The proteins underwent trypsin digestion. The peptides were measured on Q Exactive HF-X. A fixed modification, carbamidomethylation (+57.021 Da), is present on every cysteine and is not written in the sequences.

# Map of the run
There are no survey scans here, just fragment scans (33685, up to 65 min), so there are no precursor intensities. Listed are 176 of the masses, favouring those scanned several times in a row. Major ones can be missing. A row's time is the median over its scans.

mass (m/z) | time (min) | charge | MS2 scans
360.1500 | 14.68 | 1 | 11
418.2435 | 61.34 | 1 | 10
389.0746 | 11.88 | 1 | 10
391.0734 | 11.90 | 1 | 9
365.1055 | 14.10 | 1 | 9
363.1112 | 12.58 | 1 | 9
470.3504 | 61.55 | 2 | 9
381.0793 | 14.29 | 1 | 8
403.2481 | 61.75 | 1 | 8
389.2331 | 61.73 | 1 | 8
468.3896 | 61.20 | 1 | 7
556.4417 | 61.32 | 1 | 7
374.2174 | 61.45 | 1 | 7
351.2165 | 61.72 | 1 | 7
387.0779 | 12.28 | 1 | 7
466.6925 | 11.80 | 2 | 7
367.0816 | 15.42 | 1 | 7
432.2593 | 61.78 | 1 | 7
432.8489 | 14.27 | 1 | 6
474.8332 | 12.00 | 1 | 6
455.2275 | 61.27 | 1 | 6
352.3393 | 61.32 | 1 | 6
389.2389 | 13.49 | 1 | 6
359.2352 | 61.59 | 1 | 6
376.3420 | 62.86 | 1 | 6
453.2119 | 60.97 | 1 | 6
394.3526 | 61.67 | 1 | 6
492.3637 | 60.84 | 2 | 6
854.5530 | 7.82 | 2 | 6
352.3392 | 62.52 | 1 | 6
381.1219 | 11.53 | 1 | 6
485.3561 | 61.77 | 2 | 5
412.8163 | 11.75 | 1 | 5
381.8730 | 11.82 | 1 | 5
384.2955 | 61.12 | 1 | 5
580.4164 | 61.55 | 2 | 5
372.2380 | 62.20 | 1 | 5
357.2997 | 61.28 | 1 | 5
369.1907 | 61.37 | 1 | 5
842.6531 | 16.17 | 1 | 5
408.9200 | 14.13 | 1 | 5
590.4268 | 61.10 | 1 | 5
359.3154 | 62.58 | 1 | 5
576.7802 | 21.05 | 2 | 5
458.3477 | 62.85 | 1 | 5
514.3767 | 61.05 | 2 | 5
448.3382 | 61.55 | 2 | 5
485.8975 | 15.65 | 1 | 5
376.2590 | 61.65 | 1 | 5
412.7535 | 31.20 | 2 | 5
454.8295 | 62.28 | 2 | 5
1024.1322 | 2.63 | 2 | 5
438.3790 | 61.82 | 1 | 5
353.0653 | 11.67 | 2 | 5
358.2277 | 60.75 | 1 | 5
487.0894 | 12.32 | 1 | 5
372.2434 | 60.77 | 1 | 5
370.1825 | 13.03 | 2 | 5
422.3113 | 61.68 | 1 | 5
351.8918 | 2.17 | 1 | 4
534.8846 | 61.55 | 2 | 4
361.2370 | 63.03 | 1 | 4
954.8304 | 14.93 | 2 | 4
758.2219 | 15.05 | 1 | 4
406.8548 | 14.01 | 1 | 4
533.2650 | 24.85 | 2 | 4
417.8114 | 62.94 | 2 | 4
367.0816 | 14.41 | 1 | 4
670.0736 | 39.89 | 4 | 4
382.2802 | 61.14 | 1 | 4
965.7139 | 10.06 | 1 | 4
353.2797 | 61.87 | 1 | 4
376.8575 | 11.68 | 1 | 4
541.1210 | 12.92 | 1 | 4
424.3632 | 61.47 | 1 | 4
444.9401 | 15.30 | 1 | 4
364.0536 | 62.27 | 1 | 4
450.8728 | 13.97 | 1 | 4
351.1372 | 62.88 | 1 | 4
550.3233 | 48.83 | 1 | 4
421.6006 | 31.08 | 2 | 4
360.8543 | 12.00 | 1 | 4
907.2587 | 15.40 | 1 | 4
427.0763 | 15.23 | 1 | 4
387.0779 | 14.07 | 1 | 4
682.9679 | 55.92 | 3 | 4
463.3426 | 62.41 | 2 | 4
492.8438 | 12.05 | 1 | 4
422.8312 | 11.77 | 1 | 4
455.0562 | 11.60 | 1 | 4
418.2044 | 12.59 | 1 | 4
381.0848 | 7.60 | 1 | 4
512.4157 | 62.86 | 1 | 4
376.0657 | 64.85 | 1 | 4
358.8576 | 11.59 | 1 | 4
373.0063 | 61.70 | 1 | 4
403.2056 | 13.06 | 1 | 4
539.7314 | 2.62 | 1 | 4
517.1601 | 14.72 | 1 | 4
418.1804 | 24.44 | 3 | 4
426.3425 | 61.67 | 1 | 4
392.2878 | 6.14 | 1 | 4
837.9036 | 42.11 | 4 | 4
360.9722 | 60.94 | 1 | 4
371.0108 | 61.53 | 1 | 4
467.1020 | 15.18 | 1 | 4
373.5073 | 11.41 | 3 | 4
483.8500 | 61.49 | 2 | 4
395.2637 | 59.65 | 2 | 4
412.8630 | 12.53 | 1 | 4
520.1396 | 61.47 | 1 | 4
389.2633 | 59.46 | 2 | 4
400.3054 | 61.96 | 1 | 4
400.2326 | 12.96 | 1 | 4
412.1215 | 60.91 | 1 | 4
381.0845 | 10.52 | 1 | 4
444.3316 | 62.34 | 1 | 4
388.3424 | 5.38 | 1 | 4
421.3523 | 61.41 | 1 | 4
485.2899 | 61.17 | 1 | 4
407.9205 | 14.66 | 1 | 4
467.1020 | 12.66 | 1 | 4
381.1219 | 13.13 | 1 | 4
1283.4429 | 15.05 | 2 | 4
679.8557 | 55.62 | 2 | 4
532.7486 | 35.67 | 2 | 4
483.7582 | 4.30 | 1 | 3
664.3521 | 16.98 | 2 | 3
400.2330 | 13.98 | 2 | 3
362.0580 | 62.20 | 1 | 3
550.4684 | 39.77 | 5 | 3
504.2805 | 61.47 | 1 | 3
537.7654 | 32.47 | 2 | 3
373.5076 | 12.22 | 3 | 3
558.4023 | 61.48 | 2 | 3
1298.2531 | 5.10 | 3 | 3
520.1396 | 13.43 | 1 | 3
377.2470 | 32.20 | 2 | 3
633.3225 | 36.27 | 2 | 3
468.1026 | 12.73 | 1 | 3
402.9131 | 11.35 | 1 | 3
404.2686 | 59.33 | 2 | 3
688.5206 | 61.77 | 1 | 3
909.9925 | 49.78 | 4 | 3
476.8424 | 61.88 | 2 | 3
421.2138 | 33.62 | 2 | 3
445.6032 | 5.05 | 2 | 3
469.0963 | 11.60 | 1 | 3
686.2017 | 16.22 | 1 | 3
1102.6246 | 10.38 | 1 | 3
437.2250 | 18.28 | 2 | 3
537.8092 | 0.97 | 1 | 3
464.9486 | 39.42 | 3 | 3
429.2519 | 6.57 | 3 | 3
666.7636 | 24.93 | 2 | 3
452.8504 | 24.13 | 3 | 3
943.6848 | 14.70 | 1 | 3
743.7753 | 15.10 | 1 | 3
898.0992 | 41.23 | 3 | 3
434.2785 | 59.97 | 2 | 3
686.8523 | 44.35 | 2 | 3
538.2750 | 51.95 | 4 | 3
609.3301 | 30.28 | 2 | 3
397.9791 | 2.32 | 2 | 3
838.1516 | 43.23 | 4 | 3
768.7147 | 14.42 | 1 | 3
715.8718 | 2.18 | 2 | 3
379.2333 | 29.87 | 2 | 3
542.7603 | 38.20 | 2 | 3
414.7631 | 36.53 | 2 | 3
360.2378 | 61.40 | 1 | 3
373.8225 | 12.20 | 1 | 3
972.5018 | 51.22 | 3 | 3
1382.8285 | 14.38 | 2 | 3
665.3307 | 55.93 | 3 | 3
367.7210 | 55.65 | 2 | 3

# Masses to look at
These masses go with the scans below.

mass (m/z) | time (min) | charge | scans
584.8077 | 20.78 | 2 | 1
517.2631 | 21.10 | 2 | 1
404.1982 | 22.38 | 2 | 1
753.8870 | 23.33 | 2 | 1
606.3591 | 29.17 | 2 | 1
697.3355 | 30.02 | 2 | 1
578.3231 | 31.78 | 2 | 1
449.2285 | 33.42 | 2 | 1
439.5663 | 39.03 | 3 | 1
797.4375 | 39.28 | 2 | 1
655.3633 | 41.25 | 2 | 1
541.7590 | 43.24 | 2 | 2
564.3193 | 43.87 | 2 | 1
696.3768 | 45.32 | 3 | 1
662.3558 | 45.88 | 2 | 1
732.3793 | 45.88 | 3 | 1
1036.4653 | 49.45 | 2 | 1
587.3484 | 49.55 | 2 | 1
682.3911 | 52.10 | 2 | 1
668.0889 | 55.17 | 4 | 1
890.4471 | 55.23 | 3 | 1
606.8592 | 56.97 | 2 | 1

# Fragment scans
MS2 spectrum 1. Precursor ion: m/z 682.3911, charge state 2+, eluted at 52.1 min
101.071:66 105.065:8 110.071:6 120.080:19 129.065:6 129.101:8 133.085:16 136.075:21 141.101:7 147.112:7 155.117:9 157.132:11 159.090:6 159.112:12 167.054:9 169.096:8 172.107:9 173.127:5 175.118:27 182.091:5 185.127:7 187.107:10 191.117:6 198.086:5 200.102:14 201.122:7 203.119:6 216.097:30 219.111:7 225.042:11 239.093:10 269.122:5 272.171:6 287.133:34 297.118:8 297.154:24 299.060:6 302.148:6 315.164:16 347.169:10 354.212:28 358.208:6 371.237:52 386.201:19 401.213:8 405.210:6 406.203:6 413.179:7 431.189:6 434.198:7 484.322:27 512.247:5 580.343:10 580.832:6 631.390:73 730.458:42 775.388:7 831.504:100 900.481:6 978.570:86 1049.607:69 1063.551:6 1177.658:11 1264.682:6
Assignments:
175.118  y1 +R
371.237  y3 +PV
484.322  y4 +L
631.390  y5 +F
730.458  y6 +V
831.504  y7 +T
978.570  y8 +F
1049.607  y9 +A
1177.658  y10 +Q
187.107  b2 +VS
315.164  b3 +Q
386.201  b4 +A
354.212  y3-NH3
169.096  b2-H2O
297.154  b3-H2O
159.112  a2
358.208  a4
172.107  internal QA-CO
173.127  internal TV-CO
191.117  internal AF-CO
198.086  internal SQ-H2O
200.102  internal QA
201.122  internal TV
216.097  internal SQ
219.111  internal AF
269.122  internal SQA-H2O
287.133  internal SQA
347.169  internal QAF
434.198  internal SQAF
101.071  Imm-Q
120.080  Imm-F
Sequences that fit:
- VSQAFTVFLPVR (confidence 99%)

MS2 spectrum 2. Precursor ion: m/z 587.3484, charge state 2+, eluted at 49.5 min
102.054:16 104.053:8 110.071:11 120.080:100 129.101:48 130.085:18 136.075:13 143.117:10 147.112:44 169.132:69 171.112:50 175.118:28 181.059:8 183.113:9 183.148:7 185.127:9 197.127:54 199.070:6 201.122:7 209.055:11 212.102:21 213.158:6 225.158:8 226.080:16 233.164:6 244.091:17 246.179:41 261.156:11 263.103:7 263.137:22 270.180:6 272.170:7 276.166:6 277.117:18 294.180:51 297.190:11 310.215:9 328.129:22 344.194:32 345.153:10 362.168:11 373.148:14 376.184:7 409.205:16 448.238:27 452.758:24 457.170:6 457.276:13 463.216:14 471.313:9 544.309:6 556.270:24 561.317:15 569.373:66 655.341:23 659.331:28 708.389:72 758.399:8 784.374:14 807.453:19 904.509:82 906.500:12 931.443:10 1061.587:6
Assignments:
147.112  y1 +K
246.179  y2 +V
448.238  y4 +SD
561.317  y5 +L
708.389  y6 +F
807.453  y7 +V
904.509  y8 +P
452.758  y8(2+)
171.112  b2 +IG
270.180  b3 +V
129.101  y1-H2O
130.085  y1-NH3
143.117  a2
344.194  internal PVF
457.276  internal PVFL
463.216  internal FLSD
544.309  internal PVFLS
659.331  internal PVFLSD
120.080  Imm-F
Sequences that fit:
- IGVPVFLSDVK (confidence 99%)

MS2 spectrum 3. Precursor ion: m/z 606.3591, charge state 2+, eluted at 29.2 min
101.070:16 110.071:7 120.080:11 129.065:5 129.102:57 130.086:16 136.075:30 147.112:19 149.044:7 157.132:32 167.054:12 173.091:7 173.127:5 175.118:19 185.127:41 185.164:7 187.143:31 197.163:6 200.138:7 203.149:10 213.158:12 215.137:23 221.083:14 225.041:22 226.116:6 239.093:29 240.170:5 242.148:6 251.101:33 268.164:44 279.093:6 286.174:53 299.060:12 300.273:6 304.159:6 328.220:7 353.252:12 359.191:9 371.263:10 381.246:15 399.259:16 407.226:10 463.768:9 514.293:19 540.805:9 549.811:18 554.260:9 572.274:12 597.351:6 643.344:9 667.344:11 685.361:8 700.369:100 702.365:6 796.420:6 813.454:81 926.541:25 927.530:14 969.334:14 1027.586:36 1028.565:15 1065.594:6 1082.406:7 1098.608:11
Assignments:
147.112  y1 +K
359.191  y3 +PD
643.344  y5 +QR
700.369  y6 +G
813.454  y7 +L
407.226  y7(2+)
926.541  y8 +L
463.768  y8(2+)
1027.586  y9 +T
514.293  y9(2+)
1098.608  y10 +A
549.811  y10(2+)
185.127  b2 +IA
286.174  b3 +T
399.259  b4 +L
1065.594  b10
129.102  y1-H2O
130.086  y1-NH3
796.420  y7-NH3
540.805  y10-H2O(2+)
268.164  b3-H2O
381.246  b4-H2O
157.132  a2
371.263  a4
597.351  prec-H2O(2+)
173.091  internal AT
187.143  internal TL-CO
215.137  internal TL
328.220  internal TLL
101.070  Imm-Q
Sequences that fit:
- IATLLGQRPDK (confidence 99%)

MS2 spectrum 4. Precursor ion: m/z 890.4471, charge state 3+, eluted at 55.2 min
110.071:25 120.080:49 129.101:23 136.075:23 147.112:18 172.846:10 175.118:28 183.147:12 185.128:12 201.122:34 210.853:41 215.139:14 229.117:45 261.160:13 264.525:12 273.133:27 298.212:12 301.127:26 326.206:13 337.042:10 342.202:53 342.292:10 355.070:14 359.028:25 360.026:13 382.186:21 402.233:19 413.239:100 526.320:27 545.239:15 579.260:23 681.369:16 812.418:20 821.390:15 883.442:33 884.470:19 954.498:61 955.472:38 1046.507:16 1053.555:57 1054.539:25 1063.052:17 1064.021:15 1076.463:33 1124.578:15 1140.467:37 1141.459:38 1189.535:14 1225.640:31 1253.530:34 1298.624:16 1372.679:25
Assignments:
175.118  y1 +R
681.369  y5
812.418  y6 +M
883.442  y7 +A
954.498  y8 +A
1053.555  y9 +V
1124.578  y10 +A
1225.640  y11 +T
1063.052  y19(2+)
382.186  b3 +FPH
273.133  b4(2+) +Y
955.472  b8
1054.539  y19-NH3(2+)
110.071  Imm-H
120.080  Imm-F
136.075  Imm-Y
Sequences that fit:
- FPHYPLEADNIFTAVAAMHQQLR (confidence 99%)

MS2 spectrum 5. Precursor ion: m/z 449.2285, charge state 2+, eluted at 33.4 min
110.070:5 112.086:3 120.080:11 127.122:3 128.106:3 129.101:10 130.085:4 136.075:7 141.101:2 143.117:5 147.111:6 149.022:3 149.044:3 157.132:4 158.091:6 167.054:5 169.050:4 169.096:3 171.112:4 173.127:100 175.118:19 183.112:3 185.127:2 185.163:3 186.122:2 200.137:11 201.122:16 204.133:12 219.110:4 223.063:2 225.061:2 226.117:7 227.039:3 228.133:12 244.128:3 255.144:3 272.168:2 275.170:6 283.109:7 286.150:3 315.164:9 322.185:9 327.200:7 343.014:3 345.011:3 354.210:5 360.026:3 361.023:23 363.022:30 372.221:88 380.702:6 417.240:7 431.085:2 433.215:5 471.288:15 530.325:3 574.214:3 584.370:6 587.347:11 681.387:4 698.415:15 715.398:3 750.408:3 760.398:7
Assignments:
175.118  y1 +R
417.240  y3 +LE
530.325  y4 +I
587.347  y5 +G
750.408  y6 +Y
158.091  y1-NH3
286.150  y2-H2O
283.109  a2
112.086  Imm-R-NH3
136.075  Imm-Y
Sequences that fit:
- M[Oxidation]YGILER (confidence 90%)

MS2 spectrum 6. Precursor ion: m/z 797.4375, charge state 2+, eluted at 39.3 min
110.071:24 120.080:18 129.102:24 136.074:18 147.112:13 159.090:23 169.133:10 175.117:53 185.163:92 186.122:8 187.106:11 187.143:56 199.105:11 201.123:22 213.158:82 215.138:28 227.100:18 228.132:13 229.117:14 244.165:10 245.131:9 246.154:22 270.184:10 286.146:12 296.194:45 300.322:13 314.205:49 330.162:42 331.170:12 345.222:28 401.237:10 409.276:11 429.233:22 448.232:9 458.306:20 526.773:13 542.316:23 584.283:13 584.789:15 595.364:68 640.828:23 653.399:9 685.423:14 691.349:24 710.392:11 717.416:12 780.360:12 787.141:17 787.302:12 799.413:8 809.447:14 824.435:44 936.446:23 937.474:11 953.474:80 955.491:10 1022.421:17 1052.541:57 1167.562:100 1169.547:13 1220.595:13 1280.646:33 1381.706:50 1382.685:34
Assignments:
175.117  y1 +R
246.154  y2 +A
345.222  y3 +V
458.306  y4 +I
595.364  y5 +H
710.392  y6 +D
824.435  y7 +N
953.474  y8 +E
1052.541  y9 +V
526.773  y9(2+)
1167.562  y10 +D
584.283  y10(2+)
1280.646  y11 +L
640.828  y11(2+)
1381.706  y12 +T
691.349  y12(2+)
213.158  b2 +LV
314.205  b3 +T
542.316  b5 +LD
936.446  y8-NH3
296.194  b3-H2O
409.276  b4-H2O
185.163  a2
187.143  internal TL-CO
201.123  internal VT
215.138  internal TL
229.117  internal LD
330.162  internal TLD
429.233  internal VTLD
110.071  Imm-H
584.789  y10(2+) isotope
Sequences that fit:
- LVTLDVENDHIVAR (confidence 99%)

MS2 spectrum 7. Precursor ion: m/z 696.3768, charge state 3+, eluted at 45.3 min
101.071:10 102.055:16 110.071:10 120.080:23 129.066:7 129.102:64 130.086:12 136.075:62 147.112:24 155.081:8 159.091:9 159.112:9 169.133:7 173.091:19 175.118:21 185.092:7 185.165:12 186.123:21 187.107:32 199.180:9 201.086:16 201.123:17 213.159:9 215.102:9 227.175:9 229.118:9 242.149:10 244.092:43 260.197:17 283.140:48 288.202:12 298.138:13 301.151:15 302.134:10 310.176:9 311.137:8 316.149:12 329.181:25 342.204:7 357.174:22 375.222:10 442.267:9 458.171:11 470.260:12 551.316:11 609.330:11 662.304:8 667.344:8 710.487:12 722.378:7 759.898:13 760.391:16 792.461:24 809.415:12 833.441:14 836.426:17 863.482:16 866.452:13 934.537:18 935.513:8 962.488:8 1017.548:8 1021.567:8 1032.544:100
Assignments:
175.118  y1 +R
288.202  y2 +L
722.378  y6
836.426  y7 +N
1032.544  y9 +PV
609.330  y11(2+) +GK
759.898  y14(2+) +SVD
129.066  b2 +AG
244.092  b3 +D
357.174  b4 +I
470.260  b5 +L
551.316  b6-H2O
101.071  a2
329.181  a4
442.267  a5
301.151  internal DGK
302.134  internal SVD
342.204  internal DIL
102.055  Imm-E
120.080  Imm-F
Sequences that fit:
- AGDILVSVDGKPVNSFAELR (confidence 99%)

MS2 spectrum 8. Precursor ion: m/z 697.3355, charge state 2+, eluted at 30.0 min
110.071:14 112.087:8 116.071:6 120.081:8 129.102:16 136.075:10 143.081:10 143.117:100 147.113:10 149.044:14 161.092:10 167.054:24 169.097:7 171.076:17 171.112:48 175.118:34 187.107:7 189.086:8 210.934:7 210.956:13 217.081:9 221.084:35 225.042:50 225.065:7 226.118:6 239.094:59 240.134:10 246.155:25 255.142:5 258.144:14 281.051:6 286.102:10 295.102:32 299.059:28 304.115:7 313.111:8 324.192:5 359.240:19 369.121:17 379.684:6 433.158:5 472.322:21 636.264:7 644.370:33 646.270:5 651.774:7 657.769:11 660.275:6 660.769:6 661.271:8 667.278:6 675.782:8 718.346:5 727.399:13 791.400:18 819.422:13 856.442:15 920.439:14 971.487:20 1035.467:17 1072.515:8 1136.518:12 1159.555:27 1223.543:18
Assignments:
175.118  y1 +R
246.155  y2 +A
359.240  y3 +I
472.322  y4 +I
644.370  y6 +GD
791.400  y7 +M[Oxidation]
920.439  y8 +E
1035.467  y9 +D
1136.518  y10 +T
1223.543  y11 +S
171.112  b2 +AV
258.144  b3 +S
856.442  y8-CH4SO
1072.515  y10-CH4SO
1159.555  y11-CH4SO
240.134  b3-H2O
143.117  a2
286.102  internal STD-H2O
304.115  internal STD
433.158  internal STDE
112.087  Imm-R-NH3
Sequences that fit:
- AVSTDEM[Oxidation]GDIIAR (confidence 99%)

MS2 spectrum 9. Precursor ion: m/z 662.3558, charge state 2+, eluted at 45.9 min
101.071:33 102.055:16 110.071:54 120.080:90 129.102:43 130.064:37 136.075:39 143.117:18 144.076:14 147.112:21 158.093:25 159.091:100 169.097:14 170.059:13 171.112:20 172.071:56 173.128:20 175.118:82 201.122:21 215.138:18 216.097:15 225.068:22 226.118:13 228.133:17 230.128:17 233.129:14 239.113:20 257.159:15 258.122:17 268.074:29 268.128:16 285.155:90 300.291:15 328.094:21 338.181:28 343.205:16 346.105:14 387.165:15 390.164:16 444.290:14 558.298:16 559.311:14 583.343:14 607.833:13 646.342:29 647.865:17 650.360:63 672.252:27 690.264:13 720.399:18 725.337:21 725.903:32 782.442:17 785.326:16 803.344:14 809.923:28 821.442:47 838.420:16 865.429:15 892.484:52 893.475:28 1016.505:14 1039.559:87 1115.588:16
Assignments:
175.118  y1 +R
343.205  y3 +AP
720.399  y6 +TYL
821.442  y7 +T
892.484  y8 +A
1039.559  y9 +F
172.071  b2 +NG
285.155  b3 +L
158.093  y1-NH3
268.128  b3-NH3
144.076  a2
257.159  a3
120.080  Imm-F
136.075  Imm-Y
Sequences that fit:
- NGLFATTYLAPR (confidence 99%)

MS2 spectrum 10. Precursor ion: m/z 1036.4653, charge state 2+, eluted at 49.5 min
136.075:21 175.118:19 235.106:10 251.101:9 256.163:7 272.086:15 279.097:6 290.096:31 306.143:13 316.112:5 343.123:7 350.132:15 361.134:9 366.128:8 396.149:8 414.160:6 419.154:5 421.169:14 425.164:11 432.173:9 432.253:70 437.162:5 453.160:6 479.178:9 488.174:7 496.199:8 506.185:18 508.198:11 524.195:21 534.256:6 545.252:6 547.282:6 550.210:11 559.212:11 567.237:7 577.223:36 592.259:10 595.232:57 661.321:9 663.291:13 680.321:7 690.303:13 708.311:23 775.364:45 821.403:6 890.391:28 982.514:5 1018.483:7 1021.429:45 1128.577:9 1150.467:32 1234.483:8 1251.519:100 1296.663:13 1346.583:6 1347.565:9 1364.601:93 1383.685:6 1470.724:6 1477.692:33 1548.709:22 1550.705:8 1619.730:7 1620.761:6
Assignments:
175.118  y1 +R
432.253  y4 +GSL
547.282  y5 +D
661.321  y6 +N
775.364  y7 +N
890.391  y8 +D
1021.429  y9 +M
1150.467  y10 +E
1251.519  y11 +T
1364.601  y12 +I
1477.692  y13 +I
1548.709  y14 +A
290.096  b3 +SSD
453.160  b4 +Y
524.195  b5 +A
595.232  b6 +A
708.311  b7 +I
821.403  b8 +I
1234.483  y11-NH3
1346.583  y12-H2O
1347.565  y12-NH3
272.086  b3-H2O
506.185  b5-H2O
577.223  b6-H2O
690.303  b7-H2O
425.164  a4
496.199  a5
567.237  a6
680.321  a7
235.106  internal YA
251.101  internal DY-CO
256.163  internal AAI
279.097  internal DY
306.143  internal YAA
350.132  internal DYA
366.128  internal SDY
421.169  internal DYAA
437.162  internal SDYA
136.075  Imm-Y
Sequences that fit:
- SSDYAAIITEMDNNDGSLR (confidence 99%)

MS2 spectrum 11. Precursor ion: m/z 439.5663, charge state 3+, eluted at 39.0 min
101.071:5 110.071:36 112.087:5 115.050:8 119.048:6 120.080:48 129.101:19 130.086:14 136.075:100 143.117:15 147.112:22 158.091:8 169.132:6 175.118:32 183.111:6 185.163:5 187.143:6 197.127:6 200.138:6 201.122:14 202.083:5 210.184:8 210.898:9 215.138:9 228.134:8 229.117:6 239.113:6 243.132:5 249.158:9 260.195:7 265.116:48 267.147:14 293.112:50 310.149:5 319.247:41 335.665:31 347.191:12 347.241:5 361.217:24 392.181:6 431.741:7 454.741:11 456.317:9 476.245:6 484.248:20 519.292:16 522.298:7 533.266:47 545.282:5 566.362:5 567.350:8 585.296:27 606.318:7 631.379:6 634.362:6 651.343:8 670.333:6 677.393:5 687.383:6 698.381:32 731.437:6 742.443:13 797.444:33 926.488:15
Assignments:
147.112  y1 +K
347.191  y3 +AE
484.248  y4 +H
585.296  y5 +T
698.381  y6 +L
797.444  y7 +V
926.488  y8 +E
545.282  y9(2+) +Y
115.050  b2 +GG
228.134  b3 +I
129.101  y1-H2O
130.086  y1-NH3
454.741  y8-H2O(2+)
200.138  a3
310.149  internal THA
392.181  internal YEV
110.071  Imm-H
136.075  Imm-Y
Sequences that fit:
- GGIYEVLTHAEK (confidence 99%)

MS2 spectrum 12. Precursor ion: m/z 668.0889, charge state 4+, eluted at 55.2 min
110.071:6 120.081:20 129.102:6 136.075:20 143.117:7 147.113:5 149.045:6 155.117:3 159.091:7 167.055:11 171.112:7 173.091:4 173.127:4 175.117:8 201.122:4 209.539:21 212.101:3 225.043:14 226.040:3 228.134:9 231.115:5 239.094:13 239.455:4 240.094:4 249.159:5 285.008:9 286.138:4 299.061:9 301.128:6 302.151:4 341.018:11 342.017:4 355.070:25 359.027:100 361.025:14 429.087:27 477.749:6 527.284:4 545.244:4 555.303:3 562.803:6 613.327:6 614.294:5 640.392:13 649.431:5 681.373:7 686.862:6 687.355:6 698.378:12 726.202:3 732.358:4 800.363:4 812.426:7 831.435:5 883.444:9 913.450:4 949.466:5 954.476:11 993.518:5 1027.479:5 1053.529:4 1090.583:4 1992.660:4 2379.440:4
Same neutral mass as scan 4, at another charge and at about the same time. The peaks in common include that scan's y1, y5, y6, y7 and y8.
Assignments:
175.117  y1 +R
681.373  y5
812.426  y6 +M
883.444  y7 +A
954.476  y8 +A
477.749  y8(2+)
527.284  y9(2+) +V
562.803  y10(2+) +A
613.327  y11(2+) +T
686.862  y12(2+) +F
545.244  b4
949.466  y17-NH3(2+)
800.363  b14-NH3(2+)
110.071  Imm-H
120.081  Imm-F
136.075  Imm-Y
Sequences that fit:
- FPHYPLEADNIFTAVAAMHQQLR (confidence 90%)

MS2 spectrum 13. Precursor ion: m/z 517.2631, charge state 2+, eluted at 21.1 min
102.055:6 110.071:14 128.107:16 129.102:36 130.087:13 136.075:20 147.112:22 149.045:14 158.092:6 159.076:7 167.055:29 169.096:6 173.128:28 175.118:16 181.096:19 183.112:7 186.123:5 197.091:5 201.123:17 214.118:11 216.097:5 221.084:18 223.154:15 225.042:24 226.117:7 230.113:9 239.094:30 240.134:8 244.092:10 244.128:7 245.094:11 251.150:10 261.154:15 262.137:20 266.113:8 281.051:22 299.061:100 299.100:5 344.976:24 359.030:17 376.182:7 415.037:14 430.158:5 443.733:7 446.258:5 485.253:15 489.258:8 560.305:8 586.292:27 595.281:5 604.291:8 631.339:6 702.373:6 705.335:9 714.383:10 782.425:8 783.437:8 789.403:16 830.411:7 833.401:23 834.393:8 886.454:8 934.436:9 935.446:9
Assignments:
147.112  y1 +K
261.154  y2 +N
376.182  y3 +D
489.258  y4 +L
604.291  y5 +D
705.335  y6 +T
833.401  y8 +GA
934.436  y9 +T
201.123  b2 +VT
129.102  y1-H2O
130.087  y1-NH3
244.128  y2-NH3
586.292  y5-H2O
183.112  b2-H2O
240.134  b3-H2O
173.128  a2
230.113  internal TGA
935.446  y9 isotope
Sequences that fit:
- VTGATDLDNK (confidence 99%)

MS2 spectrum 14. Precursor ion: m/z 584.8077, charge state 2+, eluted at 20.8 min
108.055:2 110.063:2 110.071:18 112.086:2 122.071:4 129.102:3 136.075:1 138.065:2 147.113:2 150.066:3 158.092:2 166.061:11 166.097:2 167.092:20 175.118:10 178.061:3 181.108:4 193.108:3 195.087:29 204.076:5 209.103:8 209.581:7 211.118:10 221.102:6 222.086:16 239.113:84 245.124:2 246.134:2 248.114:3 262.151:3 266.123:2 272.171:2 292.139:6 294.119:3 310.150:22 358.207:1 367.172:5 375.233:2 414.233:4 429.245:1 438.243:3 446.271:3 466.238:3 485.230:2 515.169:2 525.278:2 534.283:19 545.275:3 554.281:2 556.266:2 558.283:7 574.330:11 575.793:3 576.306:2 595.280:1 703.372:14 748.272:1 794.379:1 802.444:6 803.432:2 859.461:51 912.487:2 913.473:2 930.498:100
Assignments:
175.118  y1 +R
262.151  y2 +S
375.233  y3 +I
446.271  y4 +A
574.330  y5 +Q
703.372  y6 +E
802.444  y7 +V
859.461  y8 +G
930.498  y9 +A
534.283  y10(2+) +H
239.113  b2 +TH
310.150  b3 +A
367.172  b4 +G
466.238  b5 +V
595.280  b6 +E
794.379  b8 +QA
158.092  y1-NH3
245.124  y2-NH3
358.207  y3-NH3
429.245  y4-NH3
912.487  y9-H2O
913.473  y9-NH3
525.278  y10-H2O(2+)
221.102  b2-H2O
292.139  b3-H2O
211.118  a2
438.243  a5
181.108  internal HA-CO
209.103  internal HA
266.123  internal HAG
110.071  Imm-H
112.086  Imm-R-NH3
Sequences that fit:
- THAGVEQAISR (confidence 99%)

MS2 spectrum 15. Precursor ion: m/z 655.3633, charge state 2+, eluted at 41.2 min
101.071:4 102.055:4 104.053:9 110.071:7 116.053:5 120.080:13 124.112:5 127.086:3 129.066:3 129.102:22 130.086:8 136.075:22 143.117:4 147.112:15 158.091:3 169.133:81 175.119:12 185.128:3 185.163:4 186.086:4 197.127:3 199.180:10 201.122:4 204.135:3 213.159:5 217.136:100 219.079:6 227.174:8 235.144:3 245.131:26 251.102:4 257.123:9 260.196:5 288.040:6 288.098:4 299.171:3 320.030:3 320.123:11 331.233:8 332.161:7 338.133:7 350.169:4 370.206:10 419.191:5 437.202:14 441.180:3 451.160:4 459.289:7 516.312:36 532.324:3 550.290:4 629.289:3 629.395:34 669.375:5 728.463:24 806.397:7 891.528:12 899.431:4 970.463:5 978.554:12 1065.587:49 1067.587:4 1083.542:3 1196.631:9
Assignments:
147.112  y1 +K
260.196  y2 +I
331.233  y3 +A
459.289  y4 +Q
516.312  y5 +G
629.395  y6 +I
728.463  y7 +V
891.528  y8 +Y
978.554  y9 +S
1065.587  y10 +S
1196.631  y11 +M
245.131  b2 +IM
332.161  b3 +S
419.191  b4 +S
129.102  y1-H2O
130.086  y1-NH3
217.136  a2
158.091  internal GQ-CO
185.128  internal AI
185.163  internal VI-CO
186.086  internal GQ
213.159  internal VI
219.079  internal MS
251.102  internal SY
257.123  internal GQA
299.171  internal IGQ
320.123  internal SSY-H2O
338.133  internal SSY
350.169  internal SYV
370.206  internal IGQA
437.202  internal SSYV
101.071  Imm-Q
104.053  Imm-M
136.075  Imm-Y
Sequences that fit:
- IMSSYVIGQAIK (confidence 99%)

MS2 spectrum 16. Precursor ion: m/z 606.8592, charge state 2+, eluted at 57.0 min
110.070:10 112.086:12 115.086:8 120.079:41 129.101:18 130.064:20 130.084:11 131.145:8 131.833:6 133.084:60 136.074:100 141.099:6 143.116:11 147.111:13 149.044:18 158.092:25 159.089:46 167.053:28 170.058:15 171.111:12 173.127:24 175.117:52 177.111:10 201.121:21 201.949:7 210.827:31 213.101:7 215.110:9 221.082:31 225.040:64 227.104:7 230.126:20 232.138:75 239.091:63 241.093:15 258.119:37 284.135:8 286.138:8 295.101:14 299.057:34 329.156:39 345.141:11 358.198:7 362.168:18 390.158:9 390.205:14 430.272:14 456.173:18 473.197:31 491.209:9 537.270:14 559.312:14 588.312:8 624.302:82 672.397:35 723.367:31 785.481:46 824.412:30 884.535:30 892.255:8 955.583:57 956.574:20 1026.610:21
Assignments:
175.117  y1 +R
430.272  y4 +ALA
559.312  y5 +E
672.397  y6 +L
785.481  y7 +L
884.535  y8 +V
955.583  y9 +A
1026.610  y10 +A
258.119  b2 +WA
329.156  b3 +A
158.092  y1-NH3
230.126  a2
112.086  Imm-R-NH3
159.089  Imm-W
Sequences that fit:
- WAAVLLEALAR (confidence 99%)

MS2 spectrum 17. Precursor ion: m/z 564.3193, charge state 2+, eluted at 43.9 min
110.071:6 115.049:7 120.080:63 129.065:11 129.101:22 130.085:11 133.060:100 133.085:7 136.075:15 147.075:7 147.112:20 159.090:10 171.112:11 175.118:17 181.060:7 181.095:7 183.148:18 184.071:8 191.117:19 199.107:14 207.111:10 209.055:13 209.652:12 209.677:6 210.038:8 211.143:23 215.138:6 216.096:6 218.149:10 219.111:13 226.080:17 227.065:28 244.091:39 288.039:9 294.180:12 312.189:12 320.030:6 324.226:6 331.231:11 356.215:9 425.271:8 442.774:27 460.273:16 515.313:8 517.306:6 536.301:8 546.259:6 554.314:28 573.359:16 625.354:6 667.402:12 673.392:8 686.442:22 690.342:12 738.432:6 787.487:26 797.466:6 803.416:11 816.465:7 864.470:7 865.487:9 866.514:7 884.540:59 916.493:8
Assignments:
147.112  y1 +K
218.149  y2 +A
331.231  y3 +I
460.273  y4 +E
573.359  y5 +L
686.442  y6 +L
787.487  y7 +T
884.540  y8 +P
442.774  y8(2+)
244.091  b2 +DQ
129.101  y1-H2O
130.085  y1-NH3
226.080  b2-H2O
227.065  b2-NH3
216.096  a2
294.180  internal PTL-H2O
312.189  internal PTL
356.215  internal LLE
425.271  internal PTLL
554.314  internal PTLLE
667.402  internal PTLLEI
Sequences that fit:
- DQPTLLEIAK (confidence 99%)

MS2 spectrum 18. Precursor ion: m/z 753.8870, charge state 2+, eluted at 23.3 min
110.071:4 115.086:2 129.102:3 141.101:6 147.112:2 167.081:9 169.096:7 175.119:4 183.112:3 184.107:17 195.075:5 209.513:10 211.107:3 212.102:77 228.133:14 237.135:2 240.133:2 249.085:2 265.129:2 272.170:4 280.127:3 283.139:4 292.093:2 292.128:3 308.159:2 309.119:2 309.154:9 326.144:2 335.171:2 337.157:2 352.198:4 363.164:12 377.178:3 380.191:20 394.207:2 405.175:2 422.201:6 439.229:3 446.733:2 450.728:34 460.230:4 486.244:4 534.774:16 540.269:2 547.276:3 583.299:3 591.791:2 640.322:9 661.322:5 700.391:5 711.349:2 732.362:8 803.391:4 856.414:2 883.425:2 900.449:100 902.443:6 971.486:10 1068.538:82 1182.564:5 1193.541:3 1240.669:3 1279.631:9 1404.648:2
Assignments:
175.119  y1 +R
272.170  y2 +P
547.276  y5 +SST
661.322  y6 +N
732.362  y7 +A
803.391  y8 +A
900.449  y9 +P
450.728  y9(2+)
971.486  y10 +A
486.244  y10(2+)
1068.538  y11 +P
534.774  y11(2+)
1182.564  y12 +N
591.791  y12(2+)
1279.631  y13 +P
640.322  y13(2+)
228.133  b2 +LN
439.229  b4 +PN
883.425  y9-NH3
211.107  b2-NH3
308.159  b3-NH3
422.201  b4-NH3
141.101  internal PA-CO
169.096  internal PA
184.107  internal NP-CO
212.102  internal NP
240.133  internal APA
283.139  internal NPA
309.154  internal PNP
326.144  internal NPN
380.191  internal PNPA
Sequences that fit:
- LNPNPAPAANSSTPR (confidence 99%)

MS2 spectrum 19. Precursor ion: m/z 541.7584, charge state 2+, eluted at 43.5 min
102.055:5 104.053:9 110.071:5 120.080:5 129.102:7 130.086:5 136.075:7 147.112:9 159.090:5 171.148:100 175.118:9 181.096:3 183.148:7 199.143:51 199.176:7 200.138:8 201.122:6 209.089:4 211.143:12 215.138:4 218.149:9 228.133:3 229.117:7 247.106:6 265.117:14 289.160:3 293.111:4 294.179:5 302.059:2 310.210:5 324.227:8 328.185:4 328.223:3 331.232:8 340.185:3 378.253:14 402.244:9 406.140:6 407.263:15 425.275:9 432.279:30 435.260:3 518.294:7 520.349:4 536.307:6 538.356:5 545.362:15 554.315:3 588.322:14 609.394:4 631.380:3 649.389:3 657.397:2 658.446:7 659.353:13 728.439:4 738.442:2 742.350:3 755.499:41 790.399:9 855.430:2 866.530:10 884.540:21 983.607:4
Assignments:
175.118  y1 +R
289.160  y2 +N
402.244  y3 +L
588.322  y4 +W
659.353  y5 +A
790.399  y6 +M
293.111  b2 +EY
406.140  b3-H2O
102.055  a1
265.117  a2
104.053  Imm-M
136.075  Imm-Y
159.090  Imm-W
Sequences that fit:
- EYMAWLNR (confidence 99%)
Probable second peptide in the scan: VVEPLITLAK [z=2] - y1 147.112, b2 199.143, y2 218.149, b3 328.185, y3 331.232, y4 432.279, y5 545.362, y6 658.446, y7 755.499, y8 884.540, y9 983.607

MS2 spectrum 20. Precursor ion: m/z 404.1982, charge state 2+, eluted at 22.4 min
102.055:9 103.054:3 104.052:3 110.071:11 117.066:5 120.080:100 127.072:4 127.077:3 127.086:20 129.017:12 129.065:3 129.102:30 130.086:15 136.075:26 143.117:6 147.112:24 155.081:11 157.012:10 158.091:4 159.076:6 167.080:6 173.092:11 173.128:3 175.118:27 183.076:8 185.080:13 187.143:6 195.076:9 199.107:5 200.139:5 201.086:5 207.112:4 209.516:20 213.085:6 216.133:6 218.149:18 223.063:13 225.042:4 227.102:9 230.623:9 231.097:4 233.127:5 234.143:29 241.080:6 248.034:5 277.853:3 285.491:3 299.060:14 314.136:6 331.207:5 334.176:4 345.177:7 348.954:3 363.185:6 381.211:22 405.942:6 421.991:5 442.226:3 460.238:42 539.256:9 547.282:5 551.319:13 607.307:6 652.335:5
Assignments:
147.112  y1 +K
234.143  y2 +S
363.185  y3 +E
460.238  y4 +P
230.623  y4(2+)
607.307  y5 +F
201.086  b2 +EA
129.102  y1-H2O
130.086  y1-NH3
216.133  y2-H2O
345.177  y3-H2O
442.226  y4-H2O
183.076  b2-H2O
102.055  a1
173.092  a2
120.080  Imm-F
Sequences that fit:
- EAFPESK (confidence 98%)

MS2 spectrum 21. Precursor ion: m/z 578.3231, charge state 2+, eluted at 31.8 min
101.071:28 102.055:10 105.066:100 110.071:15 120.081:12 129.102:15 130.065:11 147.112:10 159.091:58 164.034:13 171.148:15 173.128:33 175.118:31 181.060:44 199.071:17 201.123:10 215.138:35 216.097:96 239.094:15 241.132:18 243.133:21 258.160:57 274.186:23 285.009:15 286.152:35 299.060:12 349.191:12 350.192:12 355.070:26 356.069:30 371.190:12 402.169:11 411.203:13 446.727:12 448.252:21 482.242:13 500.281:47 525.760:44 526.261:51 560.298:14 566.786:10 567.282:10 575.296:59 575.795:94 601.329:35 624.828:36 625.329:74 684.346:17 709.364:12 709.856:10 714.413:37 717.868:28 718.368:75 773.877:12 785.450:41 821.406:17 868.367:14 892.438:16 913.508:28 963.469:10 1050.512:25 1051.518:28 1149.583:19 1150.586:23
Assignments:
175.118  y1 +R
274.186  y2 +V
500.281  y4 +PE
601.329  y5 +T
714.413  y6 +L
785.450  y7 +A
913.508  y8 +Q
243.133  b2 +LE
371.190  b3 +Q
448.252  y8-H2O(2+)
215.138  a2
101.071  Imm-Q
102.055  Imm-E
Sequences that fit:
- LEQALTPEVR (confidence 99%)

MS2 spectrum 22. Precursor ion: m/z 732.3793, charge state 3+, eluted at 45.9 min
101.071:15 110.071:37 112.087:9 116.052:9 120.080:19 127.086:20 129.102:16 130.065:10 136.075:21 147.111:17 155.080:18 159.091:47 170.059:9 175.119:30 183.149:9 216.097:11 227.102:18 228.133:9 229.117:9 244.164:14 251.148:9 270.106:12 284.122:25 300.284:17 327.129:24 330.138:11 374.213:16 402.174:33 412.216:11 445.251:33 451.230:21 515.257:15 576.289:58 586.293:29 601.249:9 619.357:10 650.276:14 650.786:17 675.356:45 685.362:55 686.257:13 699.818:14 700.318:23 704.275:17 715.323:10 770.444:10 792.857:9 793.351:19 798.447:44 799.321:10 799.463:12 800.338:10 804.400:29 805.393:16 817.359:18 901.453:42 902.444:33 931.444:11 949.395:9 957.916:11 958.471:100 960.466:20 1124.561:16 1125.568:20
Assignments:
175.119  y1 +R
374.213  y3 +QA
445.251  y4 +A
576.289  y5 +M
675.356  y6 +V
804.400  y7 +E
901.453  y8 +P
451.230  y8(2+)
958.471  y9 +G
402.174  b3 +TYH
515.257  b4 +I
586.293  b5 +A
685.362  b6 +V
798.447  b7 +L
1124.561  b11
902.444  b18-H2O(2+)
127.086  internal PG-CO
155.080  internal PG
227.102  internal PE
228.133  internal GIG
229.117  internal EV
251.148  internal HI
270.106  internal PGD
284.122  internal GPE
327.129  internal PGDG
101.071  Imm-Q
110.071  Imm-H
112.087  Imm-R-NH3
136.075  Imm-Y
1125.568  b11 isotope
Sequences that fit:
- TYHIAVLPGDGIGPEVMAQAR (confidence 99%)

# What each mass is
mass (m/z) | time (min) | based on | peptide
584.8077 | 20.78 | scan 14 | THAGVEQAISR
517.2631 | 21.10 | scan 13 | VTGATDLDNK
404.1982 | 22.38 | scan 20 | EAFPESK
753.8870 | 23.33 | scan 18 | LNPNPAPAANSSTPR
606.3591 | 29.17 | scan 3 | IATLLGQRPDK
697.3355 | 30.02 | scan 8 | AVSTDEM[Oxidation]GDIIAR
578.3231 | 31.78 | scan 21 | LEQALTPEVR
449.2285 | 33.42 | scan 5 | M[Oxidation]YGILER
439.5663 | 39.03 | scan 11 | GGIYEVLTHAEK
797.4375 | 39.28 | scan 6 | LVTLDVENDHIVAR
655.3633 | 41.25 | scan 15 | IMSSYVIGQAIK
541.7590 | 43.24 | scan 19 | EYMAWLNR
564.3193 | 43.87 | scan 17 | DQPTLLEIAK
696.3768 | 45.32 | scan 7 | AGDILVSVDGKPVNSFAELR
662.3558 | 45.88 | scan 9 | NGLFATTYLAPR
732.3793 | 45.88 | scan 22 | TYHIAVLPGDGIGPEVMAQAR
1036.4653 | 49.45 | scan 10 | SSDYAAIITEMDNNDGSLR
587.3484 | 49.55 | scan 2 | IGVPVFLSDVK
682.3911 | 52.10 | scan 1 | VSQAFTVFLPVR
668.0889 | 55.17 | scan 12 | FPHYPLEADNIFTAVAAMHQQLR
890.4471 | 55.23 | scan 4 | FPHYPLEADNIFTAVAAMHQQLR
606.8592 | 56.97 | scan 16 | WAAVLLEALAR